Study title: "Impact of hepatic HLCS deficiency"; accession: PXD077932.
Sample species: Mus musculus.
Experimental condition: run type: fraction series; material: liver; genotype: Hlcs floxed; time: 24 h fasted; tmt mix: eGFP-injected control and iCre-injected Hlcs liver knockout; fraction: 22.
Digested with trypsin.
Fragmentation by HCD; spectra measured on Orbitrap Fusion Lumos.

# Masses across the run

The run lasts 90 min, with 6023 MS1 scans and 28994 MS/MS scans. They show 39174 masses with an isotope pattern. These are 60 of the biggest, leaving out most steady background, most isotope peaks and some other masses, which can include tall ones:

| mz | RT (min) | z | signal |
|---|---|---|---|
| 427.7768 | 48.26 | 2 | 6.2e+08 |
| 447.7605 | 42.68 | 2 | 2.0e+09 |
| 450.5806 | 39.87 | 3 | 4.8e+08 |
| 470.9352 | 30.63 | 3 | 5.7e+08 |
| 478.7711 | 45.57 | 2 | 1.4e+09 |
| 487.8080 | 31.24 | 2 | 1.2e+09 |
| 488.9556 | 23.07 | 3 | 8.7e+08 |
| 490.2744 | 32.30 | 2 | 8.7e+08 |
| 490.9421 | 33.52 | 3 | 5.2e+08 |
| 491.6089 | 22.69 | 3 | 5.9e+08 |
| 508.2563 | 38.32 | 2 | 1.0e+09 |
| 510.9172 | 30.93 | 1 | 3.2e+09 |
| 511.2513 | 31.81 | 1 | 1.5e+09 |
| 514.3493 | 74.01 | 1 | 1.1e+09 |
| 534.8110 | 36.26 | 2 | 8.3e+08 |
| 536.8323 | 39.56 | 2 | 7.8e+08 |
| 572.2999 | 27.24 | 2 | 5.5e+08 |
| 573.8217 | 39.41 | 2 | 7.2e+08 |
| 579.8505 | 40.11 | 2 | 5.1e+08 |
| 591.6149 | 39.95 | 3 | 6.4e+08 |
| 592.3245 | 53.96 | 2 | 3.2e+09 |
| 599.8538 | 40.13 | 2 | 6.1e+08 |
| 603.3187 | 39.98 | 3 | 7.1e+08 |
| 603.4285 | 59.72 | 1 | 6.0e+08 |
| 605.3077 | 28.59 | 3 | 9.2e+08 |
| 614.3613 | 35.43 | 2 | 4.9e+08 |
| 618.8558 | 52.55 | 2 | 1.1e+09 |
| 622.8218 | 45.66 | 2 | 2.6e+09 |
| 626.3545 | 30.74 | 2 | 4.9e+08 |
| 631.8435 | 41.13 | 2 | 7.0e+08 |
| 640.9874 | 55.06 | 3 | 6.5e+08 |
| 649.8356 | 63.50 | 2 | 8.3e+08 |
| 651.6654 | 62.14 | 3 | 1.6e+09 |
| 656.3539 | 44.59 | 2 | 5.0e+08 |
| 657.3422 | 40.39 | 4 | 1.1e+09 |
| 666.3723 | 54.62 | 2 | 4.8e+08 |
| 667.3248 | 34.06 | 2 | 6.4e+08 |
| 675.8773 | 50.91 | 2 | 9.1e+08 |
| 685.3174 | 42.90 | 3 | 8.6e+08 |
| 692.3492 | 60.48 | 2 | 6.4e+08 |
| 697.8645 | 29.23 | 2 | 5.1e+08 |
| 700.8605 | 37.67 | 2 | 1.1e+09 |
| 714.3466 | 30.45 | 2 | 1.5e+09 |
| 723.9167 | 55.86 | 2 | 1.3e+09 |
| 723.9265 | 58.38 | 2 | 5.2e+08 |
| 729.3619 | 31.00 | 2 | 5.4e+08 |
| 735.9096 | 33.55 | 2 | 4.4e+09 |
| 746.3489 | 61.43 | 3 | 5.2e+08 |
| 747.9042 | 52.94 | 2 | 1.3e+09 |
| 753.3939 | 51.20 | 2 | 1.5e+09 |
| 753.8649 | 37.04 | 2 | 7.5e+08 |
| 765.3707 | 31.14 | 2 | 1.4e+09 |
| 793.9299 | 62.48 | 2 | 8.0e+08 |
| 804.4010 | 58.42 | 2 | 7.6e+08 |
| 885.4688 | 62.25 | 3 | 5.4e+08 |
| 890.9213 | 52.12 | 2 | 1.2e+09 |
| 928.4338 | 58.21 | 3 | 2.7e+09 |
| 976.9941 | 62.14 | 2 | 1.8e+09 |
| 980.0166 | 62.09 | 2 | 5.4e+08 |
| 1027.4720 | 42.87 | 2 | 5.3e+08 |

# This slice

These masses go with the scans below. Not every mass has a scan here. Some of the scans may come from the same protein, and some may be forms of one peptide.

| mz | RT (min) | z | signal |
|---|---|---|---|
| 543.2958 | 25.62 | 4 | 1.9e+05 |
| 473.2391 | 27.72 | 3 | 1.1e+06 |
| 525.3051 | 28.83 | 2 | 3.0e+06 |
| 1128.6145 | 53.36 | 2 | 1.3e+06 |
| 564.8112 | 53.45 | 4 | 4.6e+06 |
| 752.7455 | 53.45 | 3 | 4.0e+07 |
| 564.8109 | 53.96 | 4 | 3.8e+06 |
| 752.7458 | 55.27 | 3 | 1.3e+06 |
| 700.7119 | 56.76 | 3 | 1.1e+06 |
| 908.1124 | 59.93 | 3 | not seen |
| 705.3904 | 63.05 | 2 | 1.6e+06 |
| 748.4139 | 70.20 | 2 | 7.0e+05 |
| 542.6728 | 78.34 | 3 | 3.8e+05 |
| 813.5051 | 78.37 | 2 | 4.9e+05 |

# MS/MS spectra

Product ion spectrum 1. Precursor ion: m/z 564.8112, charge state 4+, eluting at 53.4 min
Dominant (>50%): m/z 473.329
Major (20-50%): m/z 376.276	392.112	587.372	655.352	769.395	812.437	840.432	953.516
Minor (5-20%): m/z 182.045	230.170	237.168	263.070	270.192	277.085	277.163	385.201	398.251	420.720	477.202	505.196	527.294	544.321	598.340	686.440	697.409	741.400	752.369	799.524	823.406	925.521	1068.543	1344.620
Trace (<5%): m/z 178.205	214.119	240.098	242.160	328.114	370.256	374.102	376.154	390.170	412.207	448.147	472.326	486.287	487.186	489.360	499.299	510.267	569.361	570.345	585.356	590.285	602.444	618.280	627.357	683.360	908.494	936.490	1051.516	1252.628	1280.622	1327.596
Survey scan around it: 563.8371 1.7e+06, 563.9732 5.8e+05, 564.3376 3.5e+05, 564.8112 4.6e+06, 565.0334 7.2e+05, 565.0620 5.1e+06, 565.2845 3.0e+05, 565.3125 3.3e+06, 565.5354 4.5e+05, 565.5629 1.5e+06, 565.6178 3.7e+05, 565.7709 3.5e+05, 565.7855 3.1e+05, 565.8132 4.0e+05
Peptide candidates:
* RLQEQNAIDM(ox)EIIVNPK(tmt) (very strong)
Peaks accounted for:
m/z 214.119: int VN
m/z 230.170: tag ion
m/z 237.168: y(2)++
m/z 263.070: int DM(ox)
m/z 270.192: b(2)
m/z 277.085: int M(ox)E
m/z 370.256: a(3)
m/z 374.102: int DM(ox)E-H2O
m/z 376.154: int IDM(ox)
m/z 376.276: y(1)
m/z 385.201: b(6)++
m/z 390.170: int M(ox)EI
m/z 392.112: int DM(ox)E
m/z 398.251: b(3)
m/z 412.207: b(7)-NH3++
m/z 420.720: b(7)++
m/z 473.329: y(2)
m/z 499.299: a(4)
m/z 505.196: int IDM(ox)E
m/z 510.267: b(4)-NH3
m/z 527.294: b(4)
m/z 569.361: y(3)-H2O
m/z 570.345: y(3)-NH3
m/z 587.372: y(3)
m/z 627.357: a(5)
m/z 655.352: b(5)
m/z 686.440: y(4)
m/z 741.400: a(6)
m/z 752.369: b(6)-NH3
m/z 769.395: b(6)
m/z 799.524: y(5)
m/z 812.437: a(7)
m/z 823.406: b(7)-NH3
m/z 840.432: b(7)
m/z 925.521: a(8)
m/z 936.490: b(8)-NH3
m/z 953.516: b(8)
m/z 1051.516: b(9)-NH3
m/z 1068.543: b(9)
m/z 1280.622: b(11)-CH4SO
m/z 1327.596: b(11)-NH3
m/z 1344.620: b(11)

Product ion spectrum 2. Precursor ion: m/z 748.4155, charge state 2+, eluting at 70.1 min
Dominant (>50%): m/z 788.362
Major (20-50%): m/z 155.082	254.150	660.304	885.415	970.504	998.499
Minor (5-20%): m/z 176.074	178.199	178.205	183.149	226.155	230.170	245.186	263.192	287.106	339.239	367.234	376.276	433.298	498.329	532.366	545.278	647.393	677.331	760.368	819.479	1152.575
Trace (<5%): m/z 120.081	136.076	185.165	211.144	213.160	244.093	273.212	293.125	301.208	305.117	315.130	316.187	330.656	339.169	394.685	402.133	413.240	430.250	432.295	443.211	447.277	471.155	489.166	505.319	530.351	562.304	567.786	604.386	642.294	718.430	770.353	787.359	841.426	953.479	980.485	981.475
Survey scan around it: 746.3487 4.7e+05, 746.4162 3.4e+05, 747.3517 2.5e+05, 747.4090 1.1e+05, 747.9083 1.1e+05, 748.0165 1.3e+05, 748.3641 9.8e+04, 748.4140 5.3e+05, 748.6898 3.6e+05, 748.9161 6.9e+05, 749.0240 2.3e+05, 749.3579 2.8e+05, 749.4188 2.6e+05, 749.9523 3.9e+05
Peptide candidates:
* (tmt)-AEDDQPLPGVLL (very strong)
Peaks accounted for:
m/z 155.082: int PG
m/z 183.149: int PL-CO
m/z 185.165: int VL-CO
m/z 211.144: int PL
m/z 213.160: int VL
m/z 230.170: tag ion
m/z 244.093: int DQ
m/z 245.186: y(2)
m/z 254.150: int PGV
m/z 273.212: a(1)
m/z 301.208: b(1)
m/z 367.234: int LPGV
m/z 430.250: b(2)
m/z 498.329: y(5)
m/z 545.278: b(3)
m/z 642.294: b(4)-H2O
m/z 660.304: b(4)
m/z 760.368: a(5)
m/z 770.353: b(5)-H2O
m/z 788.362: b(5)
m/z 885.415: b(6)
m/z 970.504: a(7)
m/z 980.485: b(7)-H2O
m/z 981.475: b(7)-NH3
m/z 998.499: b(7)
m/z 1152.575: b(9)

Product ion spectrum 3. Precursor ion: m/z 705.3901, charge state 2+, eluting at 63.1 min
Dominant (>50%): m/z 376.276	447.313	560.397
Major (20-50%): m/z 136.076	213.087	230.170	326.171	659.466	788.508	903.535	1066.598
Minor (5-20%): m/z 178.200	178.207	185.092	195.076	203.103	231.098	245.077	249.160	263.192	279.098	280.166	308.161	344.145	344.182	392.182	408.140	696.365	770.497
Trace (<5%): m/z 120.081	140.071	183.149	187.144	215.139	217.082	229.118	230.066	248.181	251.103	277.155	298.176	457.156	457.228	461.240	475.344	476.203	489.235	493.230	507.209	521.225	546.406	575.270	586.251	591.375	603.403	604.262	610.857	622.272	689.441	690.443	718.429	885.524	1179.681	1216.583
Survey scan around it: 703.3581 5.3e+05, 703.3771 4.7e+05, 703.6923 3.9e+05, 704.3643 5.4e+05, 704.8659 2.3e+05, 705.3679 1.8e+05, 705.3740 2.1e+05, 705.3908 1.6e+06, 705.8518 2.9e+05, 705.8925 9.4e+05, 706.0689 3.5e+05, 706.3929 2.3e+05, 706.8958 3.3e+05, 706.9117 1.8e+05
Peptide candidates:
* ETLYDEVLAK(tmt) (very strong)
Peaks accounted for:
m/z 136.076: Y immonium
m/z 187.144: int TL-CO
m/z 203.103: a(2)
m/z 213.087: b(2)-H2O
m/z 215.139: int TL
m/z 217.082: int DE-CO
m/z 229.118: int EV
m/z 230.170: tag ion
m/z 231.098: b(2)
m/z 245.077: int DE
m/z 249.160: int LY-CO
m/z 251.103: int YD-CO
m/z 277.155: int LY
m/z 279.098: int YD
m/z 326.171: b(3)-H2O
m/z 344.145: int DEV
m/z 344.182: b(3)
m/z 376.276: y(1)
m/z 392.182: int LYD
m/z 408.140: int YDE
m/z 447.313: y(2)
m/z 457.228: int DEVL
m/z 489.235: b(4)-H2O
m/z 493.230: int TLYD
m/z 507.209: int YDEV
m/z 521.225: int LYDE
m/z 560.397: y(3)
m/z 604.262: b(5)-H2O
m/z 622.272: b(5)
m/z 659.466: y(4)
m/z 770.497: y(5)-H2O
m/z 788.508: y(5)
m/z 885.524: y(6)-H2O
m/z 903.535: y(6)
m/z 1066.598: y(7)
m/z 1179.681: y(8)

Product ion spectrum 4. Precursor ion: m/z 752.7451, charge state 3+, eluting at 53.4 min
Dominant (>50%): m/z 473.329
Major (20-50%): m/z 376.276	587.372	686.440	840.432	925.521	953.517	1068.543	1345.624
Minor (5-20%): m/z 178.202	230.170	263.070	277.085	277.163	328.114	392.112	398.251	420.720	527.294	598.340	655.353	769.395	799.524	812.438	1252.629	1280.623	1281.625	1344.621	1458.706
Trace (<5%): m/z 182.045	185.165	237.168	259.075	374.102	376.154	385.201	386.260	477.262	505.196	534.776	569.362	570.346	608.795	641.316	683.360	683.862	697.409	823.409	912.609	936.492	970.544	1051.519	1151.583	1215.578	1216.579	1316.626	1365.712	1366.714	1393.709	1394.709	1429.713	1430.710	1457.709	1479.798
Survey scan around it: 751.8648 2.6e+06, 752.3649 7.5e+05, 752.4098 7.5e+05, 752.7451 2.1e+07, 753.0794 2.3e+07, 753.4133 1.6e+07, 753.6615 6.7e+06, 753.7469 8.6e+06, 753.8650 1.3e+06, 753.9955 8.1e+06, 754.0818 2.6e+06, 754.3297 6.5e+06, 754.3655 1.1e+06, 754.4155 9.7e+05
The same neutral mass as scan 1, in a different charge state and at about the same time. Recurring here: scan 1's b(9), b(11), y(1), y(2), y(2)++, y(3), y(4) and y(5).
Peptide candidates:
* RLQEQNAIDM(ox)EIIVNPK(tmt) (very strong)
Peaks accounted for:
m/z 230.170: tag ion
m/z 237.168: y(2)++
m/z 259.075: int M(ox)E-H2O
m/z 263.070: int DM(ox)
m/z 277.085: int M(ox)E
m/z 374.102: int DM(ox)E-H2O
m/z 376.154: int IDM(ox)
m/z 376.276: y(1)
m/z 385.201: b(6)++
m/z 392.112: int DM(ox)E
m/z 398.251: b(3)
m/z 420.720: b(7)++
m/z 473.329: y(2)
m/z 477.262: b(8)++
m/z 505.196: int IDM(ox)E
m/z 527.294: b(4)
m/z 534.776: b(9)++
m/z 569.362: y(3)-H2O
m/z 570.346: y(3)-NH3
m/z 587.372: y(3)
m/z 655.353: b(5)
m/z 686.440: y(4)
m/z 769.395: b(6)
m/z 799.524: y(5)
m/z 812.438: a(7)
m/z 823.409: b(7)-NH3
m/z 840.432: b(7)
m/z 912.609: y(6)
m/z 925.521: a(8)
m/z 936.492: b(8)-NH3
m/z 953.517: b(8)
m/z 1051.519: b(9)-NH3
m/z 1068.543: b(9)
m/z 1151.583: b(10)-CH4SO
m/z 1215.578: b(10)
m/z 1216.579: b(10) iso1
m/z 1280.623: b(11)-CH4SO
m/z 1281.625: b(11)-CH4SO iso1
m/z 1316.626: a(11)
m/z 1344.621: b(11)
m/z 1345.624: b(11) iso1
m/z 1393.709: b(12)-CH4SO
m/z 1394.709: b(12)-CH4SO iso1
m/z 1429.713: a(12)
m/z 1430.710: a(12) iso1
m/z 1457.709: b(12)

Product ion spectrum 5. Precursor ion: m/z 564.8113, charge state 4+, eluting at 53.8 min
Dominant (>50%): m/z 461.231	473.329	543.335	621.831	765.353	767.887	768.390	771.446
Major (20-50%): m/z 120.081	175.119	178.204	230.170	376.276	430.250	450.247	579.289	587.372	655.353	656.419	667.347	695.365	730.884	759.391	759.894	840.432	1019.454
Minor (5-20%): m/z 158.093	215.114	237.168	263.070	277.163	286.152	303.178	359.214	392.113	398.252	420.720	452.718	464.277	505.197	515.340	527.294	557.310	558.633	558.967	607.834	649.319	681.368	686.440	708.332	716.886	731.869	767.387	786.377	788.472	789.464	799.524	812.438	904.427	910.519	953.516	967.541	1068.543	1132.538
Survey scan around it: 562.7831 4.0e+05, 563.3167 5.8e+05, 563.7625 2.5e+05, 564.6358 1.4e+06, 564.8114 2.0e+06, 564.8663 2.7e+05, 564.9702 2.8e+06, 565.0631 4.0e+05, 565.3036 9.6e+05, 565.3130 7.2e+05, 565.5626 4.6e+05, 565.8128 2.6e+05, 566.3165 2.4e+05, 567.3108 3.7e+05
The same precursor as scan 1 and at about the same time. Recurring here: that scan's b(8), b(9), y(1), y(2), y(2)++, y(3), y(4) and y(5).
Peptide candidates:
* RLQEQNAIDM(ox)EIIVNPK(tmt) (very strong)
Peaks accounted for:
m/z 230.170: tag ion
m/z 237.168: y(2)++
m/z 376.276: y(1)
m/z 398.252: b(3)
m/z 420.720: b(7)++
m/z 473.329: y(2)
m/z 527.294: b(4)
m/z 587.372: y(3)
m/z 655.353: b(5)
m/z 686.440: y(4)
m/z 799.524: y(5)
m/z 812.438: a(7)
m/z 840.432: b(7)
m/z 953.516: b(8)
m/z 1068.543: b(9)

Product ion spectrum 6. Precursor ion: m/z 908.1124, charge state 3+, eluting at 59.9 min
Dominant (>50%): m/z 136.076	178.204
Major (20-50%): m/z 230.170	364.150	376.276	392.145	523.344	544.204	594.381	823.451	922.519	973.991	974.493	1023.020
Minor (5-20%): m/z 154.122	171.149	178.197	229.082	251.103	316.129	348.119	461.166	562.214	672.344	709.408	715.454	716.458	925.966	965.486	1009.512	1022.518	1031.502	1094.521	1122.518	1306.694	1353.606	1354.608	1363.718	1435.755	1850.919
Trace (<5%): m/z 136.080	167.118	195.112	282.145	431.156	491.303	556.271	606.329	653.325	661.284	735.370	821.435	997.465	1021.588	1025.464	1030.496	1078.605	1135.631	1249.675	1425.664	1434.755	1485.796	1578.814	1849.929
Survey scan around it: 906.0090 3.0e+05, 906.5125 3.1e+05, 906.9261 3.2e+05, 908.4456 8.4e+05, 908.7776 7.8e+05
Peptide candidates:
* (ac)-ADYSTVPPPSSGSAGGGGGGVVNDAFK(tmt) (very strong)
Peaks accounted for:
m/z 136.076: Y immonium
m/z 167.118: int PP-CO
m/z 195.112: int PP
m/z 229.082: b(2)
m/z 230.170: tag ion
m/z 251.103: int YS
m/z 282.145: int PPS
m/z 364.150: a(3)
m/z 376.276: y(1)
m/z 392.145: b(3)
m/z 461.166: b(4)-H2O
m/z 523.344: y(2)
m/z 562.214: b(5)-H2O
m/z 594.381: y(3)
m/z 661.284: b(6)-H2O
m/z 709.408: y(4)
m/z 823.451: y(5)
m/z 922.519: y(6)
m/z 965.486: y(20)-NH3++
m/z 973.991: y(20)++
m/z 974.493: y(20)++ iso1
m/z 1021.588: y(7)
m/z 1022.518: y(21)++
m/z 1078.605: y(8)
m/z 1135.631: y(9)
m/z 1249.675: y(11)
m/z 1306.694: y(12)
m/z 1363.718: y(13)
m/z 1434.755: y(14)
m/z 1435.755: y(14) iso1
m/z 1578.814: y(16)
m/z 1849.929: y(19)

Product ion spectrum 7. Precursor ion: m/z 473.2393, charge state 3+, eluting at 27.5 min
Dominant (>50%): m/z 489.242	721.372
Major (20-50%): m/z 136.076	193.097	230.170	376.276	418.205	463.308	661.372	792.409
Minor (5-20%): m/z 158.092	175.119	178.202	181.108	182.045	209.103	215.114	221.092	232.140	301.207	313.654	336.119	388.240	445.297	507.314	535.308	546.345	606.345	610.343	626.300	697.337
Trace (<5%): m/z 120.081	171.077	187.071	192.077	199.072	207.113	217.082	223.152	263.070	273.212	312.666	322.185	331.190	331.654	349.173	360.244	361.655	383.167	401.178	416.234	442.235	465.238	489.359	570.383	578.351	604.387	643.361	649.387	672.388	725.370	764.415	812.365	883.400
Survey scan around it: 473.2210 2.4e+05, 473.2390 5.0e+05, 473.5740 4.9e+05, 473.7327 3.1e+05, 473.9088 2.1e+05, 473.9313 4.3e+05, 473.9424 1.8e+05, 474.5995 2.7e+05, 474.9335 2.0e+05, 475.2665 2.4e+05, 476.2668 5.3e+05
Peptide candidates:
* (tmt)-ASFADAHAGEGR (very strong)
Peaks accounted for:
m/z 120.081: F immonium
m/z 158.092: y(1)-NH3
m/z 175.119: y(1)
m/z 181.108: int AH-CO
m/z 187.071: int AD
m/z 209.103: int AH
m/z 215.114: y(2)-NH3
m/z 230.170: tag ion
m/z 232.140: y(2)
m/z 273.212: a(1)
m/z 301.207: b(1)
m/z 313.654: y(6)++
m/z 349.173: y(7)++
m/z 360.244: a(2)
m/z 388.240: b(2)
m/z 401.178: y(4)-NH3
m/z 418.205: y(4)
m/z 465.238: b(7)++
m/z 489.242: y(5)
m/z 507.314: a(3)
m/z 535.308: b(3)
m/z 578.351: a(4)
m/z 606.345: b(4)
m/z 626.300: y(6)
m/z 697.337: y(7)
m/z 721.372: b(5)
m/z 764.415: a(6)
m/z 792.409: b(6)
m/z 812.365: y(8)
m/z 883.400: y(9)

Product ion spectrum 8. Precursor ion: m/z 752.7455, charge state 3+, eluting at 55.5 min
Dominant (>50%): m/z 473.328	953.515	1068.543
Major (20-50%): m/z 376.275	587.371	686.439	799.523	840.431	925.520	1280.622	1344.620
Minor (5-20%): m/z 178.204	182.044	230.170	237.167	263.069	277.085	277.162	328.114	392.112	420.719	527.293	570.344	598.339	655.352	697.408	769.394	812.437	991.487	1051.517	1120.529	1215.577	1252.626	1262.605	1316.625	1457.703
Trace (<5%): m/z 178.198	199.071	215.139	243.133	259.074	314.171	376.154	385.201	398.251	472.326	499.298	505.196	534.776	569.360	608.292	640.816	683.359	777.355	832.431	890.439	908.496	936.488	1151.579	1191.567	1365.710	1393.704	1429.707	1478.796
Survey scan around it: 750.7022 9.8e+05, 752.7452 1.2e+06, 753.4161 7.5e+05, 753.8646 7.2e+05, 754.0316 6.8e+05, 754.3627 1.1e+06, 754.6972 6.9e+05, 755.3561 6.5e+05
Same neutral mass as scan 1, in a different charge state, but 2 min later. Recurring here: scan 1's b(9), b(11), y(1), y(2), y(2)++, y(3), y(4) and y(5).
Peptide candidates:
* RLQEQNAIDM(ox)EIIVNPK(tmt) (very strong)
Peaks accounted for:
m/z 215.139: int EI-CO
m/z 230.170: tag ion
m/z 237.167: y(2)++
m/z 243.133: int EI
m/z 259.074: int M(ox)E-H2O
m/z 263.069: int DM(ox)
m/z 277.085: int M(ox)E
m/z 376.154: int IDM(ox)
m/z 376.275: y(1)
m/z 385.201: b(6)++
m/z 392.112: int DM(ox)E
m/z 398.251: b(3)
m/z 420.719: b(7)++
m/z 473.328: y(2)
m/z 499.298: a(4)
m/z 505.196: int IDM(ox)E
m/z 527.293: b(4)
m/z 534.776: b(9)++
m/z 569.360: y(3)-H2O
m/z 570.344: y(3)-NH3
m/z 587.371: y(3)
m/z 608.292: b(10)++
m/z 655.352: b(5)
m/z 686.439: y(4)
m/z 769.394: b(6)
m/z 799.523: y(5)
m/z 812.437: a(7)
m/z 840.431: b(7)
m/z 925.520: a(8)
m/z 936.488: b(8)-NH3
m/z 953.515: b(8)
m/z 1051.517: b(9)-NH3
m/z 1068.543: b(9)
m/z 1151.579: b(10)-CH4SO
m/z 1215.577: b(10)
m/z 1280.622: b(11)-CH4SO
m/z 1316.625: a(11)
m/z 1344.620: b(11)
m/z 1393.704: b(12)-CH4SO
m/z 1429.707: a(12)
m/z 1457.703: b(12)

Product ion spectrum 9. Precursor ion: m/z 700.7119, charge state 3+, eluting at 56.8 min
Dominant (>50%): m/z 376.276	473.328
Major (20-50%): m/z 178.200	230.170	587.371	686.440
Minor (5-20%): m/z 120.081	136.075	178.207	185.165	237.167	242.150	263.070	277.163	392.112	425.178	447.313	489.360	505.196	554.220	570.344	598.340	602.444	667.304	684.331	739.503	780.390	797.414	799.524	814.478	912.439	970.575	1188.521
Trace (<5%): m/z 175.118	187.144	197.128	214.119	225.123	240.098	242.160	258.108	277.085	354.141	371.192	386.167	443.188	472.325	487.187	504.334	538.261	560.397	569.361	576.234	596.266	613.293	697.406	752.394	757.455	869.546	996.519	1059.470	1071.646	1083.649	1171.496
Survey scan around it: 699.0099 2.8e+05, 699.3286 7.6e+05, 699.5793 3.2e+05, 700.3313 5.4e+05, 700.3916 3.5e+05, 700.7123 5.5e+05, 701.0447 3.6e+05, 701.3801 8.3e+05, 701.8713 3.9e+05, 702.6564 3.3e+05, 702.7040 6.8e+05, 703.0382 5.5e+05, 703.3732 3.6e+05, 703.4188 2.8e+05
Relative to scan 4, the neutral mass is about 156.10 Da lighter. The peaks in common include that scan's y(1), y(2), y(2)++, y(3), y(4) and y(5). Moved by the same mass: that scan's b(3) to 242.150 (b(2) here), b(4) to 371.192 (b(3) here), b(6) to 613.293 (b(5) here), b(7) to 684.331 (b(6) here), b(8) to 797.414 (b(7) here).
Peptide candidates:
* LQEQNAIDM(ox)EIIVNPK(tmt) (very strong)
Peaks accounted for:
m/z 214.119: int VN
m/z 225.123: b(2)-NH3
m/z 230.170: tag ion
m/z 237.167: y(2)++
m/z 240.098: int QE-H2O
m/z 242.150: b(2)
m/z 258.108: int QE
m/z 263.070: int DM(ox)
m/z 277.085: int M(ox)E
m/z 371.192: b(3)
m/z 376.276: y(1)
m/z 386.167: int QEQ
m/z 392.112: int DM(ox)E
m/z 443.188: int EQNA
m/z 473.328: y(2)
m/z 505.196: int IDM(ox)E
m/z 569.361: y(3)-H2O
m/z 570.344: y(3)-NH3
m/z 587.371: y(3)
m/z 596.266: b(5)-NH3
m/z 613.293: b(5)
m/z 667.304: b(6)-NH3
m/z 684.331: b(6)
m/z 686.440: y(4)
m/z 780.390: b(7)-NH3
m/z 797.414: b(7)
m/z 799.524: y(5)
m/z 912.439: b(8)
m/z 1059.470: b(9)
m/z 1171.496: b(10)-NH3
m/z 1188.521: b(10)

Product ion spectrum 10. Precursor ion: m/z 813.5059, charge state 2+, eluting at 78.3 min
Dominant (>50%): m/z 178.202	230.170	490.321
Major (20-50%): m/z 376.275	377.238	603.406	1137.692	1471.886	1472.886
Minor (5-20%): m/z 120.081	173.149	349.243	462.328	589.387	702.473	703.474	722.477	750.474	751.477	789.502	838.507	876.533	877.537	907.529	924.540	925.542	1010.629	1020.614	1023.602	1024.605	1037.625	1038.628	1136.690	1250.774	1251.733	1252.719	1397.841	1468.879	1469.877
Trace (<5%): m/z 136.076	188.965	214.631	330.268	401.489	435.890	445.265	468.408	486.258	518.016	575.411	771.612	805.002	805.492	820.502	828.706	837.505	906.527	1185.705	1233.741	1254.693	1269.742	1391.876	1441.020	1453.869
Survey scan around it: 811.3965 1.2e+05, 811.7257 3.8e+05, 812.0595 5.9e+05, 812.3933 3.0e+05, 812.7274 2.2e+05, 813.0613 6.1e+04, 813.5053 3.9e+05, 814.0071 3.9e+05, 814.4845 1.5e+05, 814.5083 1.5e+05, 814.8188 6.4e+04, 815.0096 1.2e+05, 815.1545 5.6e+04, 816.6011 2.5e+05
Peptide candidates:
* (tmt)-FLLFSSLVNK(tmt) (very strong)
Peaks accounted for:
m/z 120.081: F immonium
m/z 230.170: tag ion
m/z 349.243: a(1)
m/z 376.275: y(1)
m/z 377.238: b(1)
m/z 462.328: a(2)
m/z 490.321: b(2)
m/z 575.411: a(3)
m/z 589.387: y(3)
m/z 603.406: b(3)
m/z 702.473: y(4)
m/z 722.477: a(4)
m/z 750.474: b(4)
m/z 789.502: y(5)
m/z 837.505: b(5)
m/z 876.533: y(6)
m/z 906.527: b(6)-H2O
m/z 924.540: b(6)
m/z 1023.602: y(7)
m/z 1037.625: b(7)
m/z 1136.690: b(8)

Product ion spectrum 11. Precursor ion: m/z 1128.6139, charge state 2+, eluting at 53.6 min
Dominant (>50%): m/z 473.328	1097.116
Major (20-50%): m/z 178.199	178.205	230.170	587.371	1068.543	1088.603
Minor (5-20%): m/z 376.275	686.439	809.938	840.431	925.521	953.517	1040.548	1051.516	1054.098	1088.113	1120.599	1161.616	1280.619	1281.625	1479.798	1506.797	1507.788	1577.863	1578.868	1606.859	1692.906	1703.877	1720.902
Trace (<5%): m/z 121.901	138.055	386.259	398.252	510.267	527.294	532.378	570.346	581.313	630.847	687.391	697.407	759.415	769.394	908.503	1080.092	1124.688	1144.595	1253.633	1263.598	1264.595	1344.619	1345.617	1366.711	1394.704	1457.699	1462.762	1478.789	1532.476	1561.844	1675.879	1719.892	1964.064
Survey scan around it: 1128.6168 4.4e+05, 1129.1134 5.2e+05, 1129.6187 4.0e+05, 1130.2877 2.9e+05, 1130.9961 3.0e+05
Same neutral mass as scan 4, in a different charge state and at about the same time. Recurring here: that scan's b(8), b(9), b(11), b(12), y(1), y(2), y(3) and y(4).
Peptide candidates:
* RLQEQNAIDM(ox)EIIVNPK(tmt) (very strong)
Peaks accounted for:
m/z 230.170: tag ion
m/z 376.275: y(1)
m/z 398.252: b(3)
m/z 473.328: y(2)
m/z 510.267: b(4)-NH3
m/z 527.294: b(4)
m/z 570.346: y(3)-NH3
m/z 587.371: y(3)
m/z 686.439: y(4)
m/z 769.394: b(6)
m/z 840.431: b(7)
m/z 925.521: a(8)
m/z 953.517: b(8)
m/z 1040.548: a(9)
m/z 1051.516: b(9)-NH3
m/z 1068.543: b(9)
m/z 1124.688: y(8)-CH4SO
m/z 1280.619: b(11)-CH4SO
m/z 1344.619: b(11)
m/z 1345.617: b(11) iso1
m/z 1457.699: b(12)
m/z 1506.797: b(13)-CH4SO
m/z 1507.788: b(13)-CH4SO iso1
m/z 1719.892: b(15)-CH4SO

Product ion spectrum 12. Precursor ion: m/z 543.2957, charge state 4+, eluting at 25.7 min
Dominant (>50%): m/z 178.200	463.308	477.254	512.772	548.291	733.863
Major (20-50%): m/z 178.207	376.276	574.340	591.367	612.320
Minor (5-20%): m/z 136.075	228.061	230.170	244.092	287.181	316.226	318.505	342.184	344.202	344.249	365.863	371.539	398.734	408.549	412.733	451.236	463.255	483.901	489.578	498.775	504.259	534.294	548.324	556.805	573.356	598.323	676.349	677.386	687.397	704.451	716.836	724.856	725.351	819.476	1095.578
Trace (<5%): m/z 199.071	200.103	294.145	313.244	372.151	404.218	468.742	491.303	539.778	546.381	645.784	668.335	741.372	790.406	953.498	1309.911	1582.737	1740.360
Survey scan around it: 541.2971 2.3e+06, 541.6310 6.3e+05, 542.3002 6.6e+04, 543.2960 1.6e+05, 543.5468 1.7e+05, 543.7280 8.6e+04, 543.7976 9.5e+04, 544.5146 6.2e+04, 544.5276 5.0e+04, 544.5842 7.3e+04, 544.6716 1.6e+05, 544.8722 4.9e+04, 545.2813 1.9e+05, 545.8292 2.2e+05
Peptide candidates:
* (tmt)-RTAEHEAAQQDLQSK(tmt) (very strong)
Peaks accounted for:
m/z 200.103: int AQ
m/z 230.170: tag ion
m/z 244.092: int QD
m/z 287.181: y(3)-H2O++
m/z 318.505: b(6)+++
m/z 342.184: b(7)+++
m/z 344.202: b(4)++
m/z 365.863: b(8)+++
m/z 372.151: int QQD
m/z 376.276: y(1)
m/z 404.218: b(5)-NH3++
m/z 408.549: b(9)+++
m/z 412.733: b(5)++
m/z 451.236: b(10)+++
m/z 463.308: y(2)
m/z 468.742: b(6)-NH3++
m/z 477.254: b(6)++
m/z 489.578: b(11)+++
m/z 504.259: b(7)-NH3++
m/z 512.772: b(7)++
m/z 539.778: b(8)-NH3++
m/z 548.291: b(8)++
m/z 573.356: y(3)-H2O
m/z 574.340: y(3)-NH3
m/z 591.367: y(3)
m/z 612.320: b(9)++
m/z 676.349: b(10)++
m/z 687.397: b(4)
m/z 704.451: y(4)
m/z 724.856: b(11)-H2O++
m/z 725.351: b(11)-NH3++
m/z 733.863: b(11)++
m/z 790.406: b(12)++
m/z 819.476: y(5)
m/z 953.498: b(6)
m/z 1095.578: b(8)

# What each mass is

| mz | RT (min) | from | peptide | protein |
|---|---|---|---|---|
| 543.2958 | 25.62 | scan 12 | (tmt)-RTAEHEAAQQDLQSK(tmt) | Ktn1 |
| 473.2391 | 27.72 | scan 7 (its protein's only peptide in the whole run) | (tmt)-ASFADAHAGEGR | Mlx (rests on one peptide) |
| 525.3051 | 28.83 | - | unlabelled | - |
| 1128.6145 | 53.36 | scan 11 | RLQEQNAIDM(ox)EIIVNPK(tmt) | Ugp2 |
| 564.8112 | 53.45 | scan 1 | RLQEQNAIDM(ox)EIIVNPK(tmt) | Ugp2 |
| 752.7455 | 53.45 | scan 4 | RLQEQNAIDM(ox)EIIVNPK(tmt) | Ugp2 |
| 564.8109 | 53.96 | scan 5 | RLQEQNAIDM(ox)EIIVNPK(tmt) | Ugp2 |
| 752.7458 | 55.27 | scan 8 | RLQEQNAIDM(ox)EIIVNPK(tmt) | Ugp2 |
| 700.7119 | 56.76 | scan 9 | LQEQNAIDM(ox)EIIVNPK(tmt) | Ugp2 |
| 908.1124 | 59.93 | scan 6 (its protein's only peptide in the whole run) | (ac)-ADYSTVPPPSSGSAGGGGGGVVNDAFK(tmt) | Fubp1 (rests on one peptide) |
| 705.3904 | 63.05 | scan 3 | ETLYDEVLAK(tmt) | Ktn1 |
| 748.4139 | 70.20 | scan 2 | (tmt)-AEDDQPLPGVLL | Nomo1 |
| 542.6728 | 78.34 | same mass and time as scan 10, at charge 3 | (tmt)-FLLFSSLVNK(tmt) | Nomo1 |
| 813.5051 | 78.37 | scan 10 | (tmt)-FLLFSSLVNK(tmt) | Nomo1 |

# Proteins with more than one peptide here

- Scans 1, 4, 5, 8, 9 and 11: 2 peptides of UTP--glucose-1-phosphate uridylyltransferase (Ugp2, Q91ZJ5). These scans cover residues 341-357 of its 508 residues.
- Scans 2 and 10: 2 peptides of BOS complex subunit NOMO1 (Nomo1, Q6GQT9). These scans cover residues 227-236 and 876-887 of its 1214 residues.
- Scans 3 and 12: 2 peptides of Kinectin (Ktn1, Q61595). These scans cover residues 31-40 and 510-524 of its 1327 residues.